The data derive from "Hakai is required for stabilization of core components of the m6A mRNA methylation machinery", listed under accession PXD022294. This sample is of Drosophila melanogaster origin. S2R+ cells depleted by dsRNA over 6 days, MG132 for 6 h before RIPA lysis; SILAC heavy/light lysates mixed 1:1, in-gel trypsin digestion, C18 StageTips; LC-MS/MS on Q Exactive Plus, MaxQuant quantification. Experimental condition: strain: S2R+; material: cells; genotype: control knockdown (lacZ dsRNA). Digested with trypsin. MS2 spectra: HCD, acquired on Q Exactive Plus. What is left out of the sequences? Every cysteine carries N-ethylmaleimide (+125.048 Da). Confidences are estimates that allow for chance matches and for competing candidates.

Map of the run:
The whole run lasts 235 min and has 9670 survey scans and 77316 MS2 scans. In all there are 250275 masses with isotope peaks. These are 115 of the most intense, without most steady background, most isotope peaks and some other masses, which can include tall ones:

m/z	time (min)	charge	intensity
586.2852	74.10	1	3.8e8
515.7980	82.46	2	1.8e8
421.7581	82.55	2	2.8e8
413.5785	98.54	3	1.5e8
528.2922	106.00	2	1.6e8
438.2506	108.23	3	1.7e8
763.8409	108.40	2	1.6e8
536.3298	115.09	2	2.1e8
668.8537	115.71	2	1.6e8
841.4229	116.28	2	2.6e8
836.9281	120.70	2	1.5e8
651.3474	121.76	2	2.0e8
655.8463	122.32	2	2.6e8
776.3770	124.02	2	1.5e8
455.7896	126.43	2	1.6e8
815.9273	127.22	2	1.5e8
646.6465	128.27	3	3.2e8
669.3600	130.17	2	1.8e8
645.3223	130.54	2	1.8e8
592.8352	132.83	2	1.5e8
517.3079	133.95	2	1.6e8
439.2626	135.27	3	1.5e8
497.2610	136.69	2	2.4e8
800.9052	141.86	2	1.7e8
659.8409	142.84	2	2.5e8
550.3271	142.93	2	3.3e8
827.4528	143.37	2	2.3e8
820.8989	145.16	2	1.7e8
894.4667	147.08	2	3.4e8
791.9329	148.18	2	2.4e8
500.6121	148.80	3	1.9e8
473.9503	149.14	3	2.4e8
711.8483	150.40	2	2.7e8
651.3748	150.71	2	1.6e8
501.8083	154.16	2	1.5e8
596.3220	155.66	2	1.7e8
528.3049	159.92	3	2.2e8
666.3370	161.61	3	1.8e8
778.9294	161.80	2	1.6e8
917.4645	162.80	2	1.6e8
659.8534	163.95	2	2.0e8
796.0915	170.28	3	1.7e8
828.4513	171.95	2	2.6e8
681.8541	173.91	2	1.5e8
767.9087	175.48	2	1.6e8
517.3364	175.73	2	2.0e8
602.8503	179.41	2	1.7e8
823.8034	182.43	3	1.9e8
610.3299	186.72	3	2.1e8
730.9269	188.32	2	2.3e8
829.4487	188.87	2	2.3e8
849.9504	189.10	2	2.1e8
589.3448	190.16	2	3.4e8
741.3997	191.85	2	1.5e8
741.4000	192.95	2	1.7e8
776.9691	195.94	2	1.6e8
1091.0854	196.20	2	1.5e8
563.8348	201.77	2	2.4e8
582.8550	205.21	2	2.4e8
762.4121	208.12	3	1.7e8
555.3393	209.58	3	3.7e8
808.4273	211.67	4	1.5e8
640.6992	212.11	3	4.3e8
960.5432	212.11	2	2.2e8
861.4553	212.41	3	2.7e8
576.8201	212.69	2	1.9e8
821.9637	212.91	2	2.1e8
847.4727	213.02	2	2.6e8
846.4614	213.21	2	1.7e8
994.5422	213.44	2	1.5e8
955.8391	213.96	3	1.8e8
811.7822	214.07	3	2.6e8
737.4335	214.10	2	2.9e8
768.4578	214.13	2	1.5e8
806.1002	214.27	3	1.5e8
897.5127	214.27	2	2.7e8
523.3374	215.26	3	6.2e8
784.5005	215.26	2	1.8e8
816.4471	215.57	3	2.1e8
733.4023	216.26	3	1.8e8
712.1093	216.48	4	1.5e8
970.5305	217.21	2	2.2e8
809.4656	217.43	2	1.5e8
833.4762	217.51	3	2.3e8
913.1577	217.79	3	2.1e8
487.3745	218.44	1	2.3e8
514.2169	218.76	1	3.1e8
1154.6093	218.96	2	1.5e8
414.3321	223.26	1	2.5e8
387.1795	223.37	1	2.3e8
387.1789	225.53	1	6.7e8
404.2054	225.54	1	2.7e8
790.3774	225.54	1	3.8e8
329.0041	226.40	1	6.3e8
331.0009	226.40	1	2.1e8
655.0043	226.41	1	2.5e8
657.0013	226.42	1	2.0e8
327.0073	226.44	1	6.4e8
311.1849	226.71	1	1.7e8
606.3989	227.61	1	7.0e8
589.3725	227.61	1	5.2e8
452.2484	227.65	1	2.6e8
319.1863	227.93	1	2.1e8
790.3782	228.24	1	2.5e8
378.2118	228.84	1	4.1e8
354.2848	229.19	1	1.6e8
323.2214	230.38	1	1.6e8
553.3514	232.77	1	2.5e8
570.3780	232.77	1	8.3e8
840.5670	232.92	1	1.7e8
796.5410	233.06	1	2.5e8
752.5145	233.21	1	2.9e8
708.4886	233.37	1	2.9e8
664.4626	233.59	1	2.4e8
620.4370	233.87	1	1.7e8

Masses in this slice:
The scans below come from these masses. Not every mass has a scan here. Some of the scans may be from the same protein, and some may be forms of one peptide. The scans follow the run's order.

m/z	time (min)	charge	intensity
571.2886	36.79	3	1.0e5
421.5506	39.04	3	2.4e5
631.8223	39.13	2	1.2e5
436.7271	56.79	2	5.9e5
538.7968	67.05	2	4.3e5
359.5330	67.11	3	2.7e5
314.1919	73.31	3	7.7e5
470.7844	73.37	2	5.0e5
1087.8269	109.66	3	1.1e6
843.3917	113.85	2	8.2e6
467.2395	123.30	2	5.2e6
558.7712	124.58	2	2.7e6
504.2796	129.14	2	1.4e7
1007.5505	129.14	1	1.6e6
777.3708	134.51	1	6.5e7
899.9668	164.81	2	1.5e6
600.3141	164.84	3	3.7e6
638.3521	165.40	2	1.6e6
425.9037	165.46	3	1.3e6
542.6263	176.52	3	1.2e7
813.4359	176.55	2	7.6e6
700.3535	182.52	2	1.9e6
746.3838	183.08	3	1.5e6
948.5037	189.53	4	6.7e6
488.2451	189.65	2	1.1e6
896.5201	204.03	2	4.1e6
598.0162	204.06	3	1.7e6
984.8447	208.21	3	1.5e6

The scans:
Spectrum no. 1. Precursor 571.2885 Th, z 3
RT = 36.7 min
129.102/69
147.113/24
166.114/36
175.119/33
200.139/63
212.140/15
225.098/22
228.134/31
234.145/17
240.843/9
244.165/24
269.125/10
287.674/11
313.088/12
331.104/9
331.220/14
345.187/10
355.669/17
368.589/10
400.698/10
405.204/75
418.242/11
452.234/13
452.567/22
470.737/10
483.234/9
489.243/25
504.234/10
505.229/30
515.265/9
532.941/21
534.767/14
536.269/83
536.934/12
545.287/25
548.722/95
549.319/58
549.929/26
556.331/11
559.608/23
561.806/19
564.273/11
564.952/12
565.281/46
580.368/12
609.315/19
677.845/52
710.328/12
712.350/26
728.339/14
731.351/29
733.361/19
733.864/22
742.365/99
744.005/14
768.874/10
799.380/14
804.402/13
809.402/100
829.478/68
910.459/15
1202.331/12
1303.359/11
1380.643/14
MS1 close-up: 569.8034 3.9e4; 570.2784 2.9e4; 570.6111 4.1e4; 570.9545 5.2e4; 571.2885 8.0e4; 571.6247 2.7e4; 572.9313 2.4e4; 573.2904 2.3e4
Annotated peaks:
  175.119 y1
  331.220 y2
  166.114 y2++
  287.674 y4++
  345.187 y5++
  545.287 y9++
  609.315 y10++
  677.845 y11++
  452.234 y11+++
  742.365 y12++
  532.941 y13+++
  228.134 b2
  1380.643 b12
  768.874 b13++
  556.331 y4-H2O
  733.361 y12-H2O++
  200.139 a2
  564.952 precursor-H2O+++
  565.281 precursor-NH3+++
  452.567 y11+++ M+1
  733.864 y12-H2O++ M+1
First choice: NLEHQLGTEDKDRR via the M+1 peak [confident, 99%]
Protein: RH02355p (CG31037, Q6NNE1)

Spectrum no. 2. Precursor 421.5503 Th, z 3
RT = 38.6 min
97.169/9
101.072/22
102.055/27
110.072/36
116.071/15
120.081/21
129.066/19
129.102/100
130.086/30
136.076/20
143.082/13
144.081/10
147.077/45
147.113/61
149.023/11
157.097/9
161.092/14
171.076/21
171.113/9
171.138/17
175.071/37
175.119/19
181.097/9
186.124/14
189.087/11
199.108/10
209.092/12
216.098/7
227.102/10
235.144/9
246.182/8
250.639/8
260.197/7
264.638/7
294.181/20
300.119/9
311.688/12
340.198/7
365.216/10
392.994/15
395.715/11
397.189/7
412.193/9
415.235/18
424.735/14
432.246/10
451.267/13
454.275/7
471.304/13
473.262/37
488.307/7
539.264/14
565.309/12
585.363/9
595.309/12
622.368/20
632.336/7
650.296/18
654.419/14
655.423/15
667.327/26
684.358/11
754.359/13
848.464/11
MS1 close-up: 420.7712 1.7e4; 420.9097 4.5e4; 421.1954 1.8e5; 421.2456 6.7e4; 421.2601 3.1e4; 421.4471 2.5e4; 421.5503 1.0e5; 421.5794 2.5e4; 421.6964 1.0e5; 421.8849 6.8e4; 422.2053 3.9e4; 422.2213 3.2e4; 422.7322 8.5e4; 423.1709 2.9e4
Annotated peaks:
  147.113 y1
  246.182 y2
  454.275 y4
  622.368 y6
  311.688 y6++
  848.464 y8
  424.735 y8++
  473.262 y9++
  189.087 b2
  129.102 y1-H2O
  130.086 y1-NH3
  171.076 b2-H2O
  300.119 b3-H2O
  161.092 a2
  102.055 Imm-E
  110.072 Imm-H
First choice: STEPPEPAHAVK [confident, 99%]
Protein: RH02355p (CG31037, Q6NNE1)

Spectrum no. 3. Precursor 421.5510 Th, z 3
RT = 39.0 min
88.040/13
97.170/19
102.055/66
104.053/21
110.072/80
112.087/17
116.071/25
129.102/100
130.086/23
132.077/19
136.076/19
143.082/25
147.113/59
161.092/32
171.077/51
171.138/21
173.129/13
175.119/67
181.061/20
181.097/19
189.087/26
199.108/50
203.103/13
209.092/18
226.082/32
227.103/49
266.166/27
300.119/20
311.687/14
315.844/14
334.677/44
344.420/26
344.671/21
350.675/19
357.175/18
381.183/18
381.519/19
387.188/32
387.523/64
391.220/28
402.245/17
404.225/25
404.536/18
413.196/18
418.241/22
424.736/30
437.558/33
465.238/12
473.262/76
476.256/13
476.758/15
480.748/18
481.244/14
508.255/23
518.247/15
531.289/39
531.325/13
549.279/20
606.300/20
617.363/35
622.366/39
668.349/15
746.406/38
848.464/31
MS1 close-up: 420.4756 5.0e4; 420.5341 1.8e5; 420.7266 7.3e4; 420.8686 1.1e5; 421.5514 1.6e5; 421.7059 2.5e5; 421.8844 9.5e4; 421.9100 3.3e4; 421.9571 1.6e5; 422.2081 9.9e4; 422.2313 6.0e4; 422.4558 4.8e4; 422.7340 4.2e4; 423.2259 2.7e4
Same precursor as scan 2 and at about the same time. Shared peaks include scan 2's b2, y1, y6, y6++, y8, y8++ and y9++.
Annotated peaks:
  147.113 y1
  622.366 y6
  311.687 y6++
  848.464 y8
  424.736 y8++
  473.262 y9++
  315.844 y9+++
  189.087 b2
  129.102 y1-H2O
  130.086 y1-NH3
  171.077 b2-H2O
  300.119 b3-H2O
  161.092 a2
  102.055 Imm-E
  110.072 Imm-H
First choice: STEPPEPAHAVK [fairly confident, 90%]
Protein: RH02355p (CG31037, Q6NNE1)

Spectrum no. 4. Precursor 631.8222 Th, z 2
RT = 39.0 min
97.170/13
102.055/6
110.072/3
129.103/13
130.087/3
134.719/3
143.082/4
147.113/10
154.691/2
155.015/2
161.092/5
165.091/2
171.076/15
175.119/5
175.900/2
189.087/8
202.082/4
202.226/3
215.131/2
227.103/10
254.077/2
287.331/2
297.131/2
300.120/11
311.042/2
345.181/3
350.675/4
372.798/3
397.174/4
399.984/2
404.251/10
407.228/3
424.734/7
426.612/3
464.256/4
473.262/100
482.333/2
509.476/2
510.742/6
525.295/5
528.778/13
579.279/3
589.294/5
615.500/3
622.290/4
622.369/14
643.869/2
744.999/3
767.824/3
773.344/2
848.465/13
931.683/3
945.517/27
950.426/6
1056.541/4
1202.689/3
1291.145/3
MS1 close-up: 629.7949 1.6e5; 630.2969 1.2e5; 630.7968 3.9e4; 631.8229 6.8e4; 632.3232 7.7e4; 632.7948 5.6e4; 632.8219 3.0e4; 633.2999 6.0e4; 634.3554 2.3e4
The same neutral mass as scan 2, at another charge and at about the same time. Recurring here: scan 2's b2, y1, y6, y8, y8++ and y9++.
Annotated peaks:
  147.113 y1
  622.369 y6
  848.465 y8
  424.734 y8++
  945.517 y9
  473.262 y9++
  189.087 b2
  129.103 y1-H2O
  130.087 y1-NH3
  464.256 y9-H2O++
  1056.541 y10-H2O
  528.778 y10-H2O++
  171.076 b2-H2O
  300.120 b3-H2O
  397.174 b4-H2O
  161.092 a2
  227.103 EP internal
  102.055 Imm-E
  110.072 Imm-H
First choice: STEPPEPAHAVK [fairly confident, 90%]
Protein: RH02355p (CG31037, Q6NNE1)

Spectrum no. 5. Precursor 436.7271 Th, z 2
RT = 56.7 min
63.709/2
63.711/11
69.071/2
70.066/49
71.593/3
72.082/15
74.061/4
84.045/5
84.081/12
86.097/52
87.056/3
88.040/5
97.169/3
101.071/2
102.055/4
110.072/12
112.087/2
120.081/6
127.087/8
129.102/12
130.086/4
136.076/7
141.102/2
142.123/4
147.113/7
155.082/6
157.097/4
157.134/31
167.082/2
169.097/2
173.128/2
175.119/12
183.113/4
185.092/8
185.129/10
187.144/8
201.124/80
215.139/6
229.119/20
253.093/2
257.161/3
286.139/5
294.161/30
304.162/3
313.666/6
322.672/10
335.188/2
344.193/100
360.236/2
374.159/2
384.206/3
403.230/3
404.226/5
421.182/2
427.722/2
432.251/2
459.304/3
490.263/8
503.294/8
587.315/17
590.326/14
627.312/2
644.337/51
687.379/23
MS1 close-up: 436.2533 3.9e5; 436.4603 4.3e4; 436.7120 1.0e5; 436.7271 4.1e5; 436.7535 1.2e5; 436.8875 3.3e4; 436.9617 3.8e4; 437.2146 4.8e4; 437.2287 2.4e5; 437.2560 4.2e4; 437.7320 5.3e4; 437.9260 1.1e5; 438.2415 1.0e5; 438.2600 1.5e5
Annotated peaks:
  175.119 y1
  304.162 y2
  403.230 y3
  490.263 y4
  587.315 y5
  294.161 y5++
  644.337 y6
  322.672 y6++
  229.119 b2
  286.139 b3
  627.312 y6-NH3
  313.666 y6-H2O++
  88.040 a1
  201.124 a2
  427.722 precursor-H2O++
  127.087 GP-CO internal
  155.082 GP internal
  157.097 PS-CO internal
  167.082 PS-H2O internal
  185.092 PS internal
  70.066 Imm-P
  72.082 Imm-V
  84.045 Imm-E-H2O
  86.097 Imm-L/I
  102.055 Imm-E
  112.087 Imm-R-NH3
First choice: DLGPSVER [confident, 99%]
Protein: RH02355p (CG31037, Q6NNE1)

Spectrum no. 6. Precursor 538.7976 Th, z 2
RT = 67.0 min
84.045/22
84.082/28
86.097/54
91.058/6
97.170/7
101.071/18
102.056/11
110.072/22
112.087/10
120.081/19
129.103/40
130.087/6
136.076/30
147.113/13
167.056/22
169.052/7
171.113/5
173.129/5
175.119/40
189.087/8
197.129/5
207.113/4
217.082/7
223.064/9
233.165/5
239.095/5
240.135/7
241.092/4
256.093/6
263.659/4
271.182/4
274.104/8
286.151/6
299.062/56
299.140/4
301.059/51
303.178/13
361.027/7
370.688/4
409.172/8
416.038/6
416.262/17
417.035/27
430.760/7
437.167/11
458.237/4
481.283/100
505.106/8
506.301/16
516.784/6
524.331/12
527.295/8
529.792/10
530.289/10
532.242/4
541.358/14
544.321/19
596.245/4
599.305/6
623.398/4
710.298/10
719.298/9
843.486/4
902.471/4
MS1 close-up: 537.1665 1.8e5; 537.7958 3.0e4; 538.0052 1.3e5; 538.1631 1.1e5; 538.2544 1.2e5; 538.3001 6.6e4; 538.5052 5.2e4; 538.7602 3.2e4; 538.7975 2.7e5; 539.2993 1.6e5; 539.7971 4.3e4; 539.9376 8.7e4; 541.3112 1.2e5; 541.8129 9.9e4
Annotated peaks:
  175.119 y1
  541.358 y4
  271.182 y4++
  430.760 y7++
  481.283 y8++
  217.082 b2
  274.104 b3
  437.167 b4
  902.471 b8
  524.331 y4-NH3
  623.398 y5-NH3
  843.486 y7-NH3
  256.093 b3-H2O
  189.087 a2
  409.172 a4
  529.792 precursor-H2O++
  530.289 precursor-NH3++
  86.097 Imm-L/I
  112.087 Imm-R-NH3
  136.076 Imm-Y
First choice: DTGYVPLRR [confident, 99%]
Protein: RH02355p (CG31037, Q6NNE1)

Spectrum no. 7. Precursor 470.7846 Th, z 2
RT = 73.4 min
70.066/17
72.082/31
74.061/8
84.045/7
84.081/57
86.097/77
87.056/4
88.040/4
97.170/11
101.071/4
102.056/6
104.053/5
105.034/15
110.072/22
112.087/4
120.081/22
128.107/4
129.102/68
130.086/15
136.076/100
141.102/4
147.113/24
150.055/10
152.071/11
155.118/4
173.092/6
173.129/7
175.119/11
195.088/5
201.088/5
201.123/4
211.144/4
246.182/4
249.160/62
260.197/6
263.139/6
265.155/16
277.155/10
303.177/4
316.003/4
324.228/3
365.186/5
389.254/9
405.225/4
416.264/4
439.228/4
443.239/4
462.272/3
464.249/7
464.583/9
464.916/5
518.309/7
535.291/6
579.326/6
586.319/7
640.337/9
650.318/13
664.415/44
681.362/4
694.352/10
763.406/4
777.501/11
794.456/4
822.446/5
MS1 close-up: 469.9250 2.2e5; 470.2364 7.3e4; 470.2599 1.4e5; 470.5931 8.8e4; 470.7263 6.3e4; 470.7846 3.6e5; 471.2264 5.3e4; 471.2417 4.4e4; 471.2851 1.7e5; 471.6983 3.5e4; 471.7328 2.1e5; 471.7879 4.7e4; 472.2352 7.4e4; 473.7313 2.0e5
Annotated peaks:
  147.113 y1
  260.197 y2
  664.415 y6
  777.501 y7
  389.254 y7++
  277.155 b2
  794.456 b7
  129.102 y1-H2O
  130.086 y1-NH3
  249.160 a2
  462.272 precursor-NH3++
  195.088 GH internal
  211.144 PL internal
  324.228 PLL internal
  405.225 LGHP internal
  70.066 Imm-P
  84.081 Imm-K-NH3
  86.097 Imm-L/I
  110.072 Imm-H
  136.076 Imm-Y
First choice: YLGHPLLK [fairly confident, 90%]
Protein: RH02355p (CG31037, Q6NNE1)

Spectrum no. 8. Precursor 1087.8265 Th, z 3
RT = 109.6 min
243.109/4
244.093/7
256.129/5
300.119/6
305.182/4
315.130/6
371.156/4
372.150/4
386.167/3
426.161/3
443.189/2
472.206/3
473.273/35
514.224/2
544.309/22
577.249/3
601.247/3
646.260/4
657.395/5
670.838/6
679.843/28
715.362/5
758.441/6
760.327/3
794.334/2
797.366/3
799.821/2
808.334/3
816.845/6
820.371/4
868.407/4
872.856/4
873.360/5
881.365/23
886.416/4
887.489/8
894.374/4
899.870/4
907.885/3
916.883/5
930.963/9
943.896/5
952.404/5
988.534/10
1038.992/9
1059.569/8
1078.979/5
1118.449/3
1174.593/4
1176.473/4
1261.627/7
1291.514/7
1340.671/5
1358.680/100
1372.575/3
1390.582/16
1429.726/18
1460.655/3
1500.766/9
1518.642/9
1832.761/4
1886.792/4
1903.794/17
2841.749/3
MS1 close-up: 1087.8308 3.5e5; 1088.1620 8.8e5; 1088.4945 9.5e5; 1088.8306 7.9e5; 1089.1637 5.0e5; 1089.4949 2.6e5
Annotated peaks:
  305.182 y3
  473.273 y5
  544.309 y6
  657.395 y7
  758.441 y8
  887.489 y9
  988.534 y10
  1059.569 y11
  1174.593 y12
  1261.627 y13
  1358.680 y14
  679.843 y14++
  1429.726 y15
  715.362 y15++
  1500.766 y16
  577.249 b6
  820.371 b8
  1291.514 b11
  646.260 b11++
  1390.582 b12
  1518.642 b13
  816.845 b14++
  881.365 b15++
  1832.761 b16
  916.883 b16++
  1903.794 b17
  952.404 b17++
  1340.671 y14-H2O
  670.838 y14-H2O++
  256.129 b3-H2O
  1372.575 b12-H2O
  808.334 b14-NH3++
  872.856 b15-NH3++
  907.885 b16-H2O++
  943.896 b17-NH3++
  243.109 QN internal
  244.093 QD internal
  300.119 PSD internal
  315.130 NEA internal
  371.156 APSD internal
  372.150 QNE internal
  386.167 NEAA internal
  443.189 QNEA internal
  472.206 PSDAT internal
  601.247 PSDATE internal
  873.360 b15-NH3++ M+1
First choice: SSVSDTKDCQDVQNEAAPSDATETIAPASAK [confident, 99%]
Protein: RH02355p (CG31037, Q6NNE1)

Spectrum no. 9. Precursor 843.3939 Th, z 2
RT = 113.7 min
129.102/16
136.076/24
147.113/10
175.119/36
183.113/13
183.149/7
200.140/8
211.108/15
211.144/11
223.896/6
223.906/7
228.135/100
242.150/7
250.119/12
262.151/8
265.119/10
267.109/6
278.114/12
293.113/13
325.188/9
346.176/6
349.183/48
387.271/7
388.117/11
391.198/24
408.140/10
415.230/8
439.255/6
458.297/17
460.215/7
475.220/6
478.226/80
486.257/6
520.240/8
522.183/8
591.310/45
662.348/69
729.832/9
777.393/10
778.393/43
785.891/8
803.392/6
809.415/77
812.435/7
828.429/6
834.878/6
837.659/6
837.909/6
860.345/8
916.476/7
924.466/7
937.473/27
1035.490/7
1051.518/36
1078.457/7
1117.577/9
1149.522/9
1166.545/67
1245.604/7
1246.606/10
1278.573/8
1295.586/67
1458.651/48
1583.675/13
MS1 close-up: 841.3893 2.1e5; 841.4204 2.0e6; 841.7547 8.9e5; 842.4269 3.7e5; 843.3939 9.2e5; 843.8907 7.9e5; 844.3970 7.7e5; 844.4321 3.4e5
Annotated peaks:
  175.119 y1
  262.151 y2
  349.183 y3
  478.226 y4
  591.310 y5
  662.348 y6
  809.415 y7
  937.473 y8
  1051.518 y9
  1166.545 y10
  1295.586 y11
  1458.651 y12
  729.832 y12++
  228.135 b2
  391.198 b3
  520.240 b4
  460.215 y4-H2O
  1149.522 y10-NH3
  211.108 b2-NH3
  860.345 b7-NH3
  1078.457 b9-NH3
  200.140 a2
  834.878 precursor-NH3++
  250.119 NY-CO internal
  265.119 YE-CO internal
  278.114 NY internal
  293.113 YE internal
  408.140 YED internal
  522.183 NYED internal
  136.076 Imm-Y
First choice: INYEDNQFAIESSR [confident, 99%]
Protein: RH02355p (CG31037, Q6NNE1)

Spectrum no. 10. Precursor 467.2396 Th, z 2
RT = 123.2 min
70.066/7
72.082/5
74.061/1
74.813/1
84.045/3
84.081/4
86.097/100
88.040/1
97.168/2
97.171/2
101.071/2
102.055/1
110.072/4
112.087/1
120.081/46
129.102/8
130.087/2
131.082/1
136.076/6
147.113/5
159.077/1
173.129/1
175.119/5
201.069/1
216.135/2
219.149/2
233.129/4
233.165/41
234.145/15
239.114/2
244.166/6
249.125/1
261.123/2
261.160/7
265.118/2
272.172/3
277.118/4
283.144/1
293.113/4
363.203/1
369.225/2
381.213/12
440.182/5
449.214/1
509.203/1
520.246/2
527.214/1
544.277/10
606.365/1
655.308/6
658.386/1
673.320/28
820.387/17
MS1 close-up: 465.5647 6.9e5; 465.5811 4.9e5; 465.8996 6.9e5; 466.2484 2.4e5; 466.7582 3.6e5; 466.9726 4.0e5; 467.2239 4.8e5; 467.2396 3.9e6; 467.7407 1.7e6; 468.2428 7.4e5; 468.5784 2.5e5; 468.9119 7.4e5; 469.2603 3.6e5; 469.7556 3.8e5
Annotated peaks:
  147.113 y1
  234.145 y2
  381.213 y3
  544.277 y4
  673.320 y5
  820.387 y6
  261.160 b2
  129.102 y1-H2O
  130.087 y1-NH3
  216.135 y2-H2O
  363.203 y3-H2O
  655.308 y5-H2O
  233.165 a2
  249.125 FE-CO internal
  265.118 EY-CO internal
  277.118 FE internal
  293.113 EY internal
  440.182 FEY internal
  527.214 EYFS internal
  84.045 Imm-E-H2O
  84.081 Imm-K-NH3
  86.097 Imm-L/I
  102.055 Imm-E
  120.081 Imm-F
  136.076 Imm-Y
First choice: LFEYFSK [confident, 99%]
Protein: RH02355p (CG31037, Q6NNE1)

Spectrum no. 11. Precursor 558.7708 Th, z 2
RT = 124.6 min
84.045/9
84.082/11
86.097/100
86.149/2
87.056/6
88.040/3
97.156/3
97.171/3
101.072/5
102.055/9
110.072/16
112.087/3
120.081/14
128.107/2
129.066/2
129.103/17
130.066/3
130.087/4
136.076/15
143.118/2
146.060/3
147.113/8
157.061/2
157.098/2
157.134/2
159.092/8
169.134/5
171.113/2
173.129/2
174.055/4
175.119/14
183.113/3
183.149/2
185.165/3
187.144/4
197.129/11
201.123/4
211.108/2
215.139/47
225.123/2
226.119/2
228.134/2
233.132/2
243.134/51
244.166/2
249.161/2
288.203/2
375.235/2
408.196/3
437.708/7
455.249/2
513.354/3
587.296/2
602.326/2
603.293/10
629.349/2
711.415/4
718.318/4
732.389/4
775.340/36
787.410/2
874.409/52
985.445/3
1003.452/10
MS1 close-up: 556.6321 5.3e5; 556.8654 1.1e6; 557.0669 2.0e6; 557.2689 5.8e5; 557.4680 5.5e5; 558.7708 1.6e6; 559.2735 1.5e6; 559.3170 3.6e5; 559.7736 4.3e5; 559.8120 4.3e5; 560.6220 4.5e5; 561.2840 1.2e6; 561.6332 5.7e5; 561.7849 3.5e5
Annotated peaks:
  175.119 y1
  288.203 y2
  375.235 y3
  603.293 y4
  718.318 y5
  775.340 y6
  874.409 y7
  437.708 y7++
  1003.452 y8
  243.134 b2
  985.445 y8-H2O
  225.123 b2-H2O
  215.139 a2
  129.103 VG-CO internal
  157.098 VG internal
  173.129 SL-CO internal
  183.113 SL-H2O internal
  201.123 SL internal
  84.045 Imm-E-H2O
  86.097 Imm-L/I
  88.040 Imm-D
  102.055 Imm-E
  112.087 Imm-R-NH3
First choice: LEVGDCSLR [confident, 99%]
Protein: RH02355p (CG31037, Q6NNE1)

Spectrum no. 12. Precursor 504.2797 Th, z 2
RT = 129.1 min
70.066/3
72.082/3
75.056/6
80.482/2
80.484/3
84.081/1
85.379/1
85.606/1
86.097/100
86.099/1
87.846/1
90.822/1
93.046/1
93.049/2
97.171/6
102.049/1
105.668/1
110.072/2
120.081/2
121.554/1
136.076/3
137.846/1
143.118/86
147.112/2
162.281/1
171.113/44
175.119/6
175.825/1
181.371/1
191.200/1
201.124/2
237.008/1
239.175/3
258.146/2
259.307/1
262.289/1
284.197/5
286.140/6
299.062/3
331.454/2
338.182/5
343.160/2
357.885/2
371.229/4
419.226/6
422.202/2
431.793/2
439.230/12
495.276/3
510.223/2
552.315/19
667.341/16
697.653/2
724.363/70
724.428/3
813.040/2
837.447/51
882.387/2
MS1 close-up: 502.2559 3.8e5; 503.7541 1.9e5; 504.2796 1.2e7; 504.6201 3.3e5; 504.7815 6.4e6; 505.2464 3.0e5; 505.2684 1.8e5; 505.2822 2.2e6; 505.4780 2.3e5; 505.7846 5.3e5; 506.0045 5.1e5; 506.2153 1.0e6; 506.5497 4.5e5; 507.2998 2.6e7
Annotated peaks:
  175.119 y1
  338.182 y2
  439.230 y3
  552.315 y4
  667.341 y5
  724.363 y6
  837.447 y7
  419.226 y7++
  171.113 b2
  284.197 b3
  422.202 y3-NH3
  143.118 a2
  495.276 precursor-H2O++
  286.140 LGD internal
  86.097 Imm-L/I
  136.076 Imm-Y
First choice: GILGDITYR [confident, 99%]
Protein: RH02355p (CG31037, Q6NNE1)

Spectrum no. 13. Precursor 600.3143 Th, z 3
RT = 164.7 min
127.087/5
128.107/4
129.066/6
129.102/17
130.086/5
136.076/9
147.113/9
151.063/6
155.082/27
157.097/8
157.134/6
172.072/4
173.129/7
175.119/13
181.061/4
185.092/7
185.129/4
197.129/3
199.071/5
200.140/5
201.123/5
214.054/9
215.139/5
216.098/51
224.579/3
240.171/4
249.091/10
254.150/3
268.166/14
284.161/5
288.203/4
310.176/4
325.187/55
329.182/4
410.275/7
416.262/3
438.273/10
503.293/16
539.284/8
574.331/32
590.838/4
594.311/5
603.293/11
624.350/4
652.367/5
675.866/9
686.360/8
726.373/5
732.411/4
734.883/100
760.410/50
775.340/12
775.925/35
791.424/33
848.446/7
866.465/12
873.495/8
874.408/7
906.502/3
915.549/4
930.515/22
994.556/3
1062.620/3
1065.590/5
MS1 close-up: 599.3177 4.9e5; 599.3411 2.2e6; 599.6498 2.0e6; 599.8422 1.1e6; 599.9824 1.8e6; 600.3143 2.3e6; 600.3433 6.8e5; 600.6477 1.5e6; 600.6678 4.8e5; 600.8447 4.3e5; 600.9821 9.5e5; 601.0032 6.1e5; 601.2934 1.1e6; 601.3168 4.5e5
Annotated peaks:
  175.119 y1
  288.203 y2
  603.293 y4
  775.340 y6
  874.408 y7
  686.360 y11++
  734.883 y12++
  791.424 y13++
  848.446 y14++
  216.098 b2
  329.182 b3
  726.373 y12-NH3++
  199.071 b2-NH3
  906.502 b8-NH3
  503.293 b9-NH3++
  325.187 NLP internal
First choice: TNLPVRLEVGDCSLR via the M+2 peak [fairly confident, 90%]
Protein: RH02355p (CG31037, Q6NNE1)

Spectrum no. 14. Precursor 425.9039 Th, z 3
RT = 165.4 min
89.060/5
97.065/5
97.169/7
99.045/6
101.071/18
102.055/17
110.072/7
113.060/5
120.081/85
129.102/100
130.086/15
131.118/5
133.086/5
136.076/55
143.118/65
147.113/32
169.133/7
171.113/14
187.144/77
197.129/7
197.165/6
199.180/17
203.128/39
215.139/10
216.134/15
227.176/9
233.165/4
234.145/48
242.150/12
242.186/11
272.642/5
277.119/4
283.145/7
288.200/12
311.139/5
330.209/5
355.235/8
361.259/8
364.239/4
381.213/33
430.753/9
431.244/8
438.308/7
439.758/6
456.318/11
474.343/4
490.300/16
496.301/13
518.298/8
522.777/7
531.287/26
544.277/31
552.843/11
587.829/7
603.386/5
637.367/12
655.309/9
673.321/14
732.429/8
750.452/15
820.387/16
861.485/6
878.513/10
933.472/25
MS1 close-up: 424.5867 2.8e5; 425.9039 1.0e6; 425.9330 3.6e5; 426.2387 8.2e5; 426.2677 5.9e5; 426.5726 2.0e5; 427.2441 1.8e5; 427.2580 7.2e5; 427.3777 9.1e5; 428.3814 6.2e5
Against scan 10, this peptide measures about 342.23 Da heavier. Recurring here: that scan's y1, y2, y3, y4, y5 and y6. Shifted by that mass: scan 10's b2 to 603.386 (b5 here).
Annotated peaks:
  147.113 y1
  234.145 y2
  381.213 y3
  544.277 y4
  272.642 y4++
  673.321 y5
  820.387 y6
  933.472 y7
  531.287 y8++
  587.829 y9++
  215.139 b2
  456.318 b4
  603.386 b5
  732.429 b6
  129.102 y1-H2O
  130.086 y1-NH3
  216.134 y2-H2O
  655.309 y5-H2O
  522.777 y8-NH3++
  197.129 b2-H2O
  438.308 b4-H2O
  187.144 a2
  242.186 LK internal
  277.119 FE internal
  283.145 YF-CO internal
  311.139 YF internal
  518.298 KLFE internal
  102.055 Imm-E
  120.081 Imm-F
  136.076 Imm-Y
First choice: TLKLFEYFSK [confident, 99%]
Protein: RH02355p (CG31037, Q6NNE1)

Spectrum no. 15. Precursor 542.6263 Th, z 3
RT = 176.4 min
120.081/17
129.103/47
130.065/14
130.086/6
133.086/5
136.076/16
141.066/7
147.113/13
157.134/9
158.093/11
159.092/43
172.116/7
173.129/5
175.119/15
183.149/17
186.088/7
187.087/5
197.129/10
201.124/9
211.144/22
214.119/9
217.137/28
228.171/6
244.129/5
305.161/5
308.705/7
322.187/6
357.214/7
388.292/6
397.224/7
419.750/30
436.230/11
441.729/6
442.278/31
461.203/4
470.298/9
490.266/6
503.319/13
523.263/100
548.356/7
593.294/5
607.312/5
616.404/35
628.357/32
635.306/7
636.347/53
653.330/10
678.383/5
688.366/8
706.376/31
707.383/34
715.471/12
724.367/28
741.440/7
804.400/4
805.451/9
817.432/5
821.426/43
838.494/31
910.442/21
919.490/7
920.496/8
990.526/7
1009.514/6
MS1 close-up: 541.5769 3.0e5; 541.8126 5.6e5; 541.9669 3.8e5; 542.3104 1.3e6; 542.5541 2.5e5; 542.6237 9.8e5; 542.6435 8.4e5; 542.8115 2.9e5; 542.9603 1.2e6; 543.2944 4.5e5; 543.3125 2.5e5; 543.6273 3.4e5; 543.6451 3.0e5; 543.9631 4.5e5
Annotated peaks:
  175.119 y1
  322.187 y2
  436.230 y3
  523.263 y4
  636.347 y5
  707.383 y6
  821.426 y7
  920.496 y8
  228.171 b2
  593.294 b5
  706.376 b6
  805.451 b7
  919.490 b8
  990.526 b9
  158.093 y1-NH3
  305.161 y2-NH3
  804.400 y7-NH3
  211.144 b2-NH3
  688.366 b6-H2O
  678.383 a6
  173.129 SI-CO internal
  186.088 NA internal
  201.124 SI internal
  214.119 VN internal
  120.081 Imm-F
  136.076 Imm-Y
First choice: VKYDSIVNALSNFR [confident, 99%]
Protein: RH02355p (CG31037, Q6NNE1)

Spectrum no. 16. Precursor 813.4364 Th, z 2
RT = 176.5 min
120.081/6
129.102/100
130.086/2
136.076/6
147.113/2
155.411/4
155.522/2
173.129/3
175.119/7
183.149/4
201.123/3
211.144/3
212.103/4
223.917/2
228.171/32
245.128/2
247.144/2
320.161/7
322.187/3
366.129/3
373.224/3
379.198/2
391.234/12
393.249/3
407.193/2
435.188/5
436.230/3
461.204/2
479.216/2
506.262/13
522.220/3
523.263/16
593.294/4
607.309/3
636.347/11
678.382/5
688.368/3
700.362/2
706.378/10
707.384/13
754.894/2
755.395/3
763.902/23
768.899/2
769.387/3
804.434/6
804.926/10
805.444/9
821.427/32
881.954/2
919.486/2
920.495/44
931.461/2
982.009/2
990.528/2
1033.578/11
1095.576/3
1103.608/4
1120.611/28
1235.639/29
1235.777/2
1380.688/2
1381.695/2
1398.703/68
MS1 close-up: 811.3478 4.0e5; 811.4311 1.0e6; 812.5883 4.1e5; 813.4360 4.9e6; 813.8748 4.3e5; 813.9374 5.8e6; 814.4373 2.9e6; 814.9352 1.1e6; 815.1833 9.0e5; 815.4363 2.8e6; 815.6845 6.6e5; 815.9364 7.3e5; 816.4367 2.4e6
The same neutral mass as scan 15, at another charge and at about the same time. Recurring here: scan 15's y1, y2, y3, y4, y5, y6, y7 and y8.
Annotated peaks:
  175.119 y1
  322.187 y2
  436.230 y3
  523.263 y4
  636.347 y5
  707.384 y6
  821.427 y7
  920.495 y8
  1033.578 y9
  1120.611 y10
  1235.639 y11
  1398.703 y12
  763.902 y13++
  228.171 b2
  391.234 b3
  506.262 b4
  593.294 b5
  706.378 b6
  805.444 b7
  919.486 b8
  990.528 b9
  1103.608 b10
  1380.688 y12-H2O
  754.894 y13-H2O++
  755.395 y13-NH3++
  211.144 b2-NH3
  373.224 b3-H2O
  688.368 b6-H2O
  678.382 a6
  804.434 precursor-H2O++
  804.926 precursor-NH3++
  173.129 SI-CO internal
  201.123 SI internal
  366.129 YDS internal
  407.193 KYD internal
  479.216 YDSI internal
  120.081 Imm-F
  136.076 Imm-Y
  1381.695 y12-H2O M+1
First choice: VKYDSIVNALSNFR [confident, 99%]
Protein: RH02355p (CG31037, Q6NNE1)

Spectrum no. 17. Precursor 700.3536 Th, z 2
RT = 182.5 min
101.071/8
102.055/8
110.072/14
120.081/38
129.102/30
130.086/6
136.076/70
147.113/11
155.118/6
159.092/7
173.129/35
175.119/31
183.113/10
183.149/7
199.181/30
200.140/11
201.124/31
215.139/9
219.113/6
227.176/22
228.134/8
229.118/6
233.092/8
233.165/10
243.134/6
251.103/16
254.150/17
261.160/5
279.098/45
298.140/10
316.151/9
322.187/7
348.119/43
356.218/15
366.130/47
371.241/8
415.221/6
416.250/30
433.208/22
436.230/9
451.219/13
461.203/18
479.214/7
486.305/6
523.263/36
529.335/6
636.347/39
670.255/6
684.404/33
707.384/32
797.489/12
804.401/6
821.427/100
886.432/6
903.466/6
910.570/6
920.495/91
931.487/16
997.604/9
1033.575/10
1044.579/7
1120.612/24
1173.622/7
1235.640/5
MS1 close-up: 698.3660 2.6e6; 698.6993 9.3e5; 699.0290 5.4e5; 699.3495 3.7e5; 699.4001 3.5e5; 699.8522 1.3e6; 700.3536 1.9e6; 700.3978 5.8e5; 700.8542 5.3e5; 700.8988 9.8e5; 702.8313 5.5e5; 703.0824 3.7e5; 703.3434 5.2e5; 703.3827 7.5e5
Annotated peaks:
  175.119 y1
  322.187 y2
  436.230 y3
  523.263 y4
  636.347 y5
  707.384 y6
  821.427 y7
  920.495 y8
  1033.575 y9
  1120.612 y10
  1235.640 y11
  279.098 b2
  366.130 b3
  479.214 b4
  804.401 y7-NH3
  903.466 y8-NH3
  348.119 b3-H2O
  461.203 b4-H2O
  251.103 a2
  451.219 a4
  173.129 SI-CO internal
  183.113 SI-H2O internal
  201.124 SI internal
  298.140 DSI-H2O internal
  316.151 DSI internal
  415.221 DSIV internal
  120.081 Imm-F
  136.076 Imm-Y
First choice: YDSIVNALSNFR via the M+1 peak [confident, 99%]
Protein: RH02355p (CG31037, Q6NNE1)

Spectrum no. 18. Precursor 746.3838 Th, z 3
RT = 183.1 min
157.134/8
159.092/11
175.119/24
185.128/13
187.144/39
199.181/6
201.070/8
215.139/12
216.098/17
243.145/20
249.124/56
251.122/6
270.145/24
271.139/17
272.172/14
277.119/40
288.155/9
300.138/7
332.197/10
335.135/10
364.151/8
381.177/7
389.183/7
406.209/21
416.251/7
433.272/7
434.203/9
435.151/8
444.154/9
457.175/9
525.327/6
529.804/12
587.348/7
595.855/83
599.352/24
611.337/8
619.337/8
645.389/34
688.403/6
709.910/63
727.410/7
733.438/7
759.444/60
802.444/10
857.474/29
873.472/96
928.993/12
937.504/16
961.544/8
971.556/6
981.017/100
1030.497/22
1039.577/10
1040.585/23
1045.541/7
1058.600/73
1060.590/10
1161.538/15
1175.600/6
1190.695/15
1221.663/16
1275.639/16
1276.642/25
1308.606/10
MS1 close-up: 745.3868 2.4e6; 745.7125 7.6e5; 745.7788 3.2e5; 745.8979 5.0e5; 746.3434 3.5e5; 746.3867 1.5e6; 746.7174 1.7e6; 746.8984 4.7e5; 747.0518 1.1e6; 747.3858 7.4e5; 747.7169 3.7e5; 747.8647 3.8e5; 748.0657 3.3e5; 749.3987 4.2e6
Annotated peaks:
  175.119 y1
  272.172 y2
  525.327 y4
  433.272 y7++
  1190.695 y10
  595.855 y10++
  645.389 y11++
  709.910 y12++
  759.444 y13++
  873.472 y14++
  937.504 y15++
  981.017 y16++
  1045.541 y17++
  277.119 b2
  364.151 b3
  928.993 y15-NH3++
  249.124 a2
  216.098 SQ internal
  444.154 SQC internal
  457.175 CVE internal
First choice: FESQCVEVPVEINLPRPR [confident, 99%]
Protein: RH02355p (CG31037, Q6NNE1)

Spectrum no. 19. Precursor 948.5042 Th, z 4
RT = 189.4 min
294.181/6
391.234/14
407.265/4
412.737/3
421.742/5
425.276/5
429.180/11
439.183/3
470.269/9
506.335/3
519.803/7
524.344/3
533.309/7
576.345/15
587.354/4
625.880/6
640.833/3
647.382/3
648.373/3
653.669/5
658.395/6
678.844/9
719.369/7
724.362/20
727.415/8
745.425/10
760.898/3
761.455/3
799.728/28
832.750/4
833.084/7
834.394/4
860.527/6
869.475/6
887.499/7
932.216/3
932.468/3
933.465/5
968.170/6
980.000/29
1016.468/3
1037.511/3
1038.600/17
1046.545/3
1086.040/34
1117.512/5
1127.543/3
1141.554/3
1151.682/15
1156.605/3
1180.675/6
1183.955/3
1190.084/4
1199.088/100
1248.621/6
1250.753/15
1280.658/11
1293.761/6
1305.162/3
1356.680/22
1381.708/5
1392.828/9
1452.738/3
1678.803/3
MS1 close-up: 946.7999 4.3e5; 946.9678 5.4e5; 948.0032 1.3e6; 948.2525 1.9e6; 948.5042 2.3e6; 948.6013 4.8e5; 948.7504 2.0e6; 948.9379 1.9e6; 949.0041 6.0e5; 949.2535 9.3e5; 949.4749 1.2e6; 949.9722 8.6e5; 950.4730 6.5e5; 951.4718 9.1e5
Annotated peaks:
  719.369 y7
  834.394 y8
  933.465 y9
  1046.545 y10
  1280.658 y12
  640.833 y12++
  1381.708 y13
  980.000 y18++
  653.669 y18+++
  1037.511 y19++
  1086.040 y20++
  724.362 y20+++
  1199.088 y22++
  799.728 y22+++
  1248.621 y23++
  832.750 y23+++
  1305.162 y24++
  968.170 y27+++
  1183.955 y34+++
  533.309 b6
  887.499 b10
  1180.675 b13
  1293.761 b14
  1392.828 b15
  1141.554 y21-H2O++
  1190.084 y22-H2O++
  294.181 PPV internal
  391.234 PPPV internal
  407.265 PPVL internal
  439.183 PEPD internal
  506.335 PPVLV internal
  587.354 PPPVPV internal
  833.084 y23+++ M+1
First choice: AAPPPVPVASPPVLVPEPDPTEHLTPHLVDTSEVAGR via the M+2 peak [fairly confident, 90%]
Protein: RH02355p (CG31037, Q6NNE1)

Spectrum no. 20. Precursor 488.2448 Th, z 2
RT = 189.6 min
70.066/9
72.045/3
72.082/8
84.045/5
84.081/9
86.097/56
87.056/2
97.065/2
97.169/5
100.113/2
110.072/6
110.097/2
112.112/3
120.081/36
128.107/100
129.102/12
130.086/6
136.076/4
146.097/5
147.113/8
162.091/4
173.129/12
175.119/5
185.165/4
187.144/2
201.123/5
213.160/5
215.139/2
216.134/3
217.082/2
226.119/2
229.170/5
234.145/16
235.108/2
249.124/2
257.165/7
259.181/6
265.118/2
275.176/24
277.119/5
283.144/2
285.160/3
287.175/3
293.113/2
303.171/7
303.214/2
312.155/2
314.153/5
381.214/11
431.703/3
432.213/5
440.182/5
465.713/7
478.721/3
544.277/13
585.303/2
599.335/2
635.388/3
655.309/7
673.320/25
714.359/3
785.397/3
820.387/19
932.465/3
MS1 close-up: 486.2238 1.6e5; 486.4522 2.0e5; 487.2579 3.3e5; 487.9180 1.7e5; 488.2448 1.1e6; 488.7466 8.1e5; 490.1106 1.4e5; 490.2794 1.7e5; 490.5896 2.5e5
Compared with scan 10, this peptide measures about 42.01 Da heavier. Recurring here: scan 10's y1, y2, y3, y4, y5 and y6. Shifted by that mass: that scan's b2 to 303.171.
Annotated peaks:
  147.113 y1
  234.145 y2
  381.214 y3
  544.277 y4
  673.320 y5
  820.387 y6
  303.171 b2
  432.213 b3
  129.102 y1-H2O
  130.086 y1-NH3
  216.134 y2-H2O
  655.309 y5-H2O
  285.160 b2-H2O
  128.107 a1
  275.176 a2
  235.108 FS internal
  249.124 FE-CO internal
  265.118 EY-CO internal
  277.119 FE internal
  293.113 EY internal
  440.182 FEY internal
  84.045 Imm-E-H2O
  84.081 Imm-K-NH3
  86.097 Imm-L/I
  120.081 Imm-F
  136.076 Imm-Y
First choice: [+42.0106]-LFEYFSK [fairly confident, 85%]
Protein: RH02355p (CG31037, Q6NNE1)

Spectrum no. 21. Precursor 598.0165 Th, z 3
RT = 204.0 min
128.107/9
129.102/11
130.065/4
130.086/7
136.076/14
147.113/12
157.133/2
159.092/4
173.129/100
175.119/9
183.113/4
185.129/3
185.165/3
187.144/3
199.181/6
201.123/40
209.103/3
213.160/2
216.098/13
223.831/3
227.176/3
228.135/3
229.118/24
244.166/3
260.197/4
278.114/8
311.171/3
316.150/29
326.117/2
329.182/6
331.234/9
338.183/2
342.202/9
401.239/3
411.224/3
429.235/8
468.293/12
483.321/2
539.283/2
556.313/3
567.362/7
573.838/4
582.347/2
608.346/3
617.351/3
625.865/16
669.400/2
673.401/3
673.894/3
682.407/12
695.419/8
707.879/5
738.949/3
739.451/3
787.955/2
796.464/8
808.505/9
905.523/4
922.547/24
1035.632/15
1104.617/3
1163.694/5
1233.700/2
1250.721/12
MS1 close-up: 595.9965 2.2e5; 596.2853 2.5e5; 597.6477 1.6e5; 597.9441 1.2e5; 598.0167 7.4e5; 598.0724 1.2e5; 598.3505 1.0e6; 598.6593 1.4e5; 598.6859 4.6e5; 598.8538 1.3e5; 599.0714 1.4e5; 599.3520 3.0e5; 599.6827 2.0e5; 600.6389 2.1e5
Annotated peaks:
  147.113 y1
  260.197 y2
  331.234 y3
  468.293 y4
  567.362 y5
  695.419 y6
  808.505 y7
  922.547 y8
  1035.632 y9
  1163.694 y10
  582.347 y10++
  1250.721 y11
  625.865 y11++
  682.407 y12++
  738.949 y13++
  796.464 y14++
  201.123 b2
  316.150 b3
  429.235 b4
  129.102 y1-H2O
  130.086 y1-NH3
  905.523 y8-NH3
  573.838 y10-NH3++
  1233.700 y11-NH3
  617.351 y11-NH3++
  673.401 y12-H2O++
  673.894 y12-NH3++
  787.955 y14-NH3++
  183.113 b2-H2O
  411.224 b4-H2O
  173.129 a2
  401.239 a4
  157.133 AI-CO internal
  185.129 AI internal
  199.181 LL-CO internal
  209.103 HA internal
  216.098 SQ internal
  227.176 LL internal
  228.135 LN internal
  229.118 LD internal
  311.171 LSQ-H2O internal
  329.182 LSQ internal
  342.202 LDL internal
  739.451 y13++ M+1
First choice: SLDLLSQLNLQVHAIK [confident, 99%]
Protein: RH02355p (CG31037, Q6NNE1)

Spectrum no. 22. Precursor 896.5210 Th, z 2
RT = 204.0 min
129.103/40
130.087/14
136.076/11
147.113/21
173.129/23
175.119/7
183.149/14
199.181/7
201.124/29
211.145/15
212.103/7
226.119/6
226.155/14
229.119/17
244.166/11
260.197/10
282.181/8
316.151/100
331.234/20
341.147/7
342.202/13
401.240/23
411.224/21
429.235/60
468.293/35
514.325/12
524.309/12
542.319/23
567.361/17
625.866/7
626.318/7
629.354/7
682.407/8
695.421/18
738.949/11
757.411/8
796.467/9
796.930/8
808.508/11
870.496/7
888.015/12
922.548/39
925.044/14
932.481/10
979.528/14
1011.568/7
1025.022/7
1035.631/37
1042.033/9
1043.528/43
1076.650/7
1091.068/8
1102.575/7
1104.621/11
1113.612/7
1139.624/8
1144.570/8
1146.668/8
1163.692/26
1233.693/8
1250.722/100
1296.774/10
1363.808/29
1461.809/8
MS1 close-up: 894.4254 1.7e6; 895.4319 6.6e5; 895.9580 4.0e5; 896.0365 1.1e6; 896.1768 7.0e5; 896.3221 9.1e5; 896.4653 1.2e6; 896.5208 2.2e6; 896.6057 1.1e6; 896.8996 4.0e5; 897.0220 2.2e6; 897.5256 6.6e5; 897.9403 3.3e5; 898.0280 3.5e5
The same neutral mass as scan 21, at another charge and at about the same time. Shared peaks include that scan's y8, y9, y10, y11, y11++, y12++, y13++ and y14++.
Annotated peaks:
  147.113 y1
  260.197 y2
  331.234 y3
  468.293 y4
  567.361 y5
  695.421 y6
  808.508 y7
  922.548 y8
  1035.631 y9
  1163.692 y10
  1250.722 y11
  625.866 y11++
  1363.808 y12
  682.407 y12++
  738.949 y13++
  796.467 y14++
  201.124 b2
  316.151 b3
  429.235 b4
  542.319 b5
  629.354 b6
  757.411 b7
  870.496 b8
  1461.809 b13
  129.103 y1-H2O
  130.087 y1-NH3
  1146.668 y10-NH3
  1233.693 y11-NH3
  411.224 b4-H2O
  524.309 b5-H2O
  173.129 a2
  401.240 a4
  514.325 a5
  888.015 precursor-NH3++
  229.119 LD internal
  342.202 LDL internal
First choice: SLDLLSQLNLQVHAIK [confident, 99%]
Protein: RH02355p (CG31037, Q6NNE1)

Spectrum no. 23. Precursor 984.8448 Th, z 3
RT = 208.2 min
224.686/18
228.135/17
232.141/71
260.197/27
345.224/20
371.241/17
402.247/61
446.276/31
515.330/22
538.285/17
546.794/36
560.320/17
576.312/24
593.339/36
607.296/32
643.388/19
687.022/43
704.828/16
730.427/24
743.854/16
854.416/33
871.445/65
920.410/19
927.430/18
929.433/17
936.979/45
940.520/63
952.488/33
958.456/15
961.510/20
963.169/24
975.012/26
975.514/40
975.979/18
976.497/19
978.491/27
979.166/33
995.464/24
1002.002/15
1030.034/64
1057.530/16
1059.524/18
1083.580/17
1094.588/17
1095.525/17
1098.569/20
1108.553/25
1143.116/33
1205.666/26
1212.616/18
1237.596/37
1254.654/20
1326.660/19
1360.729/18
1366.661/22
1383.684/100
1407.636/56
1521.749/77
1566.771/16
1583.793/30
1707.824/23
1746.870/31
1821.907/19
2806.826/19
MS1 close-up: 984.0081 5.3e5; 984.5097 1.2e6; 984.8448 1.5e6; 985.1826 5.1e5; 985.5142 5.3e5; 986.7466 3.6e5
Annotated peaks:
  232.141 y2
  345.224 y3
  402.247 y4
  515.330 y5
  643.388 y6
  871.445 y7
  1098.569 y9
  1212.616 y10
  1326.660 y11
  1383.684 y12
  1583.793 y14
  1746.870 y15
  593.339 b5
  546.794 b10++
  1205.666 b11
  854.416 y7-NH3
  1366.661 y12-NH3
  1566.771 y14-NH3
  576.312 b5-NH3
  538.285 b10-NH3++
  975.979 b18-NH3++
  228.135 NL internal
First choice: QHTLILTNNGLYSLGNNNLCQLGIGR via the M+1 peak [confident, 99%]
Protein: RH02355p (CG31037, Q6NNE1)

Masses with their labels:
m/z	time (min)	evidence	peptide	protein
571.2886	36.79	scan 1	NLEHQLGTEDKDRR via the M+1 peak	RH02355p (Q6NNE1)
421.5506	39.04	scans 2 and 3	STEPPEPAHAVK	RH02355p (Q6NNE1)
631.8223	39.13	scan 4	STEPPEPAHAVK	RH02355p (Q6NNE1)
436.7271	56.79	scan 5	DLGPSVER	RH02355p (Q6NNE1)
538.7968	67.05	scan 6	DTGYVPLRR	RH02355p (Q6NNE1)
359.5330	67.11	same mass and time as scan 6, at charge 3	DTGYVPLRR	RH02355p (Q6NNE1)
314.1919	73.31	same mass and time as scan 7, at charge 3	YLGHPLLK	RH02355p (Q6NNE1)
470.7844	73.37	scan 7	YLGHPLLK	RH02355p (Q6NNE1)
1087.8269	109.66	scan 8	SSVSDTKDCQDVQNEAAPSDATETIAPASAK	RH02355p (Q6NNE1)
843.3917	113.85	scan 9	INYEDNQFAIESSR	RH02355p (Q6NNE1)
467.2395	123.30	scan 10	LFEYFSK	RH02355p (Q6NNE1)
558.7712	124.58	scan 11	LEVGDCSLR	RH02355p (Q6NNE1)
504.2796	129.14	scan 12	GILGDITYR	RH02355p (Q6NNE1)
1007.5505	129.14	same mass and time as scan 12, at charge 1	GILGDITYR	RH02355p (Q6NNE1)
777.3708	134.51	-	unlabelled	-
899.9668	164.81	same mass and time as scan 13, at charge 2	TNLPVRLEVGDCSLR via the M+2 peak	RH02355p (Q6NNE1)
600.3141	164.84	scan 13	TNLPVRLEVGDCSLR via the M+2 peak	RH02355p (Q6NNE1)
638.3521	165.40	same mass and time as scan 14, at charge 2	TLKLFEYFSK	RH02355p (Q6NNE1)
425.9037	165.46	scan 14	TLKLFEYFSK	RH02355p (Q6NNE1)
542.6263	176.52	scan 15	VKYDSIVNALSNFR	RH02355p (Q6NNE1)
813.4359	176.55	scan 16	VKYDSIVNALSNFR	RH02355p (Q6NNE1)
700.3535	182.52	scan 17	YDSIVNALSNFR via the M+1 peak	RH02355p (Q6NNE1)
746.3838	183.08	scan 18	FESQCVEVPVEINLPRPR	RH02355p (Q6NNE1)
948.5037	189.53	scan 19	AAPPPVPVASPPVLVPEPDPTEHLTPHLVDTSEVAGR via the M+2 peak	RH02355p (Q6NNE1)
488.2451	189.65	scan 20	[+42.0106]-LFEYFSK	RH02355p (Q6NNE1)
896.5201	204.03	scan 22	SLDLLSQLNLQVHAIK	RH02355p (Q6NNE1)
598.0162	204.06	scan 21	SLDLLSQLNLQVHAIK	RH02355p (Q6NNE1)
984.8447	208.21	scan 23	QHTLILTNNGLYSLGNNNLCQLGIGR via the M+1 peak	RH02355p (Q6NNE1)

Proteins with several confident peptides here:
- Scans 1, 2, 3, 4, 5, 6, 7, 8, 9, 10, 11, 12, 13, 14, 15, 16, 17, 18, 19, 20, 21, 22 and 23: 18 peptides of RH02355p (CG31037, Q6NNE1). These scans cover residues 846-862, 1089-1116, 1152-1179, 1183-1208, 1331-1345, 1435-1502, 1528-1541, 1588-1595, 1612-1629 and 1828-1846 of its 1961 residues.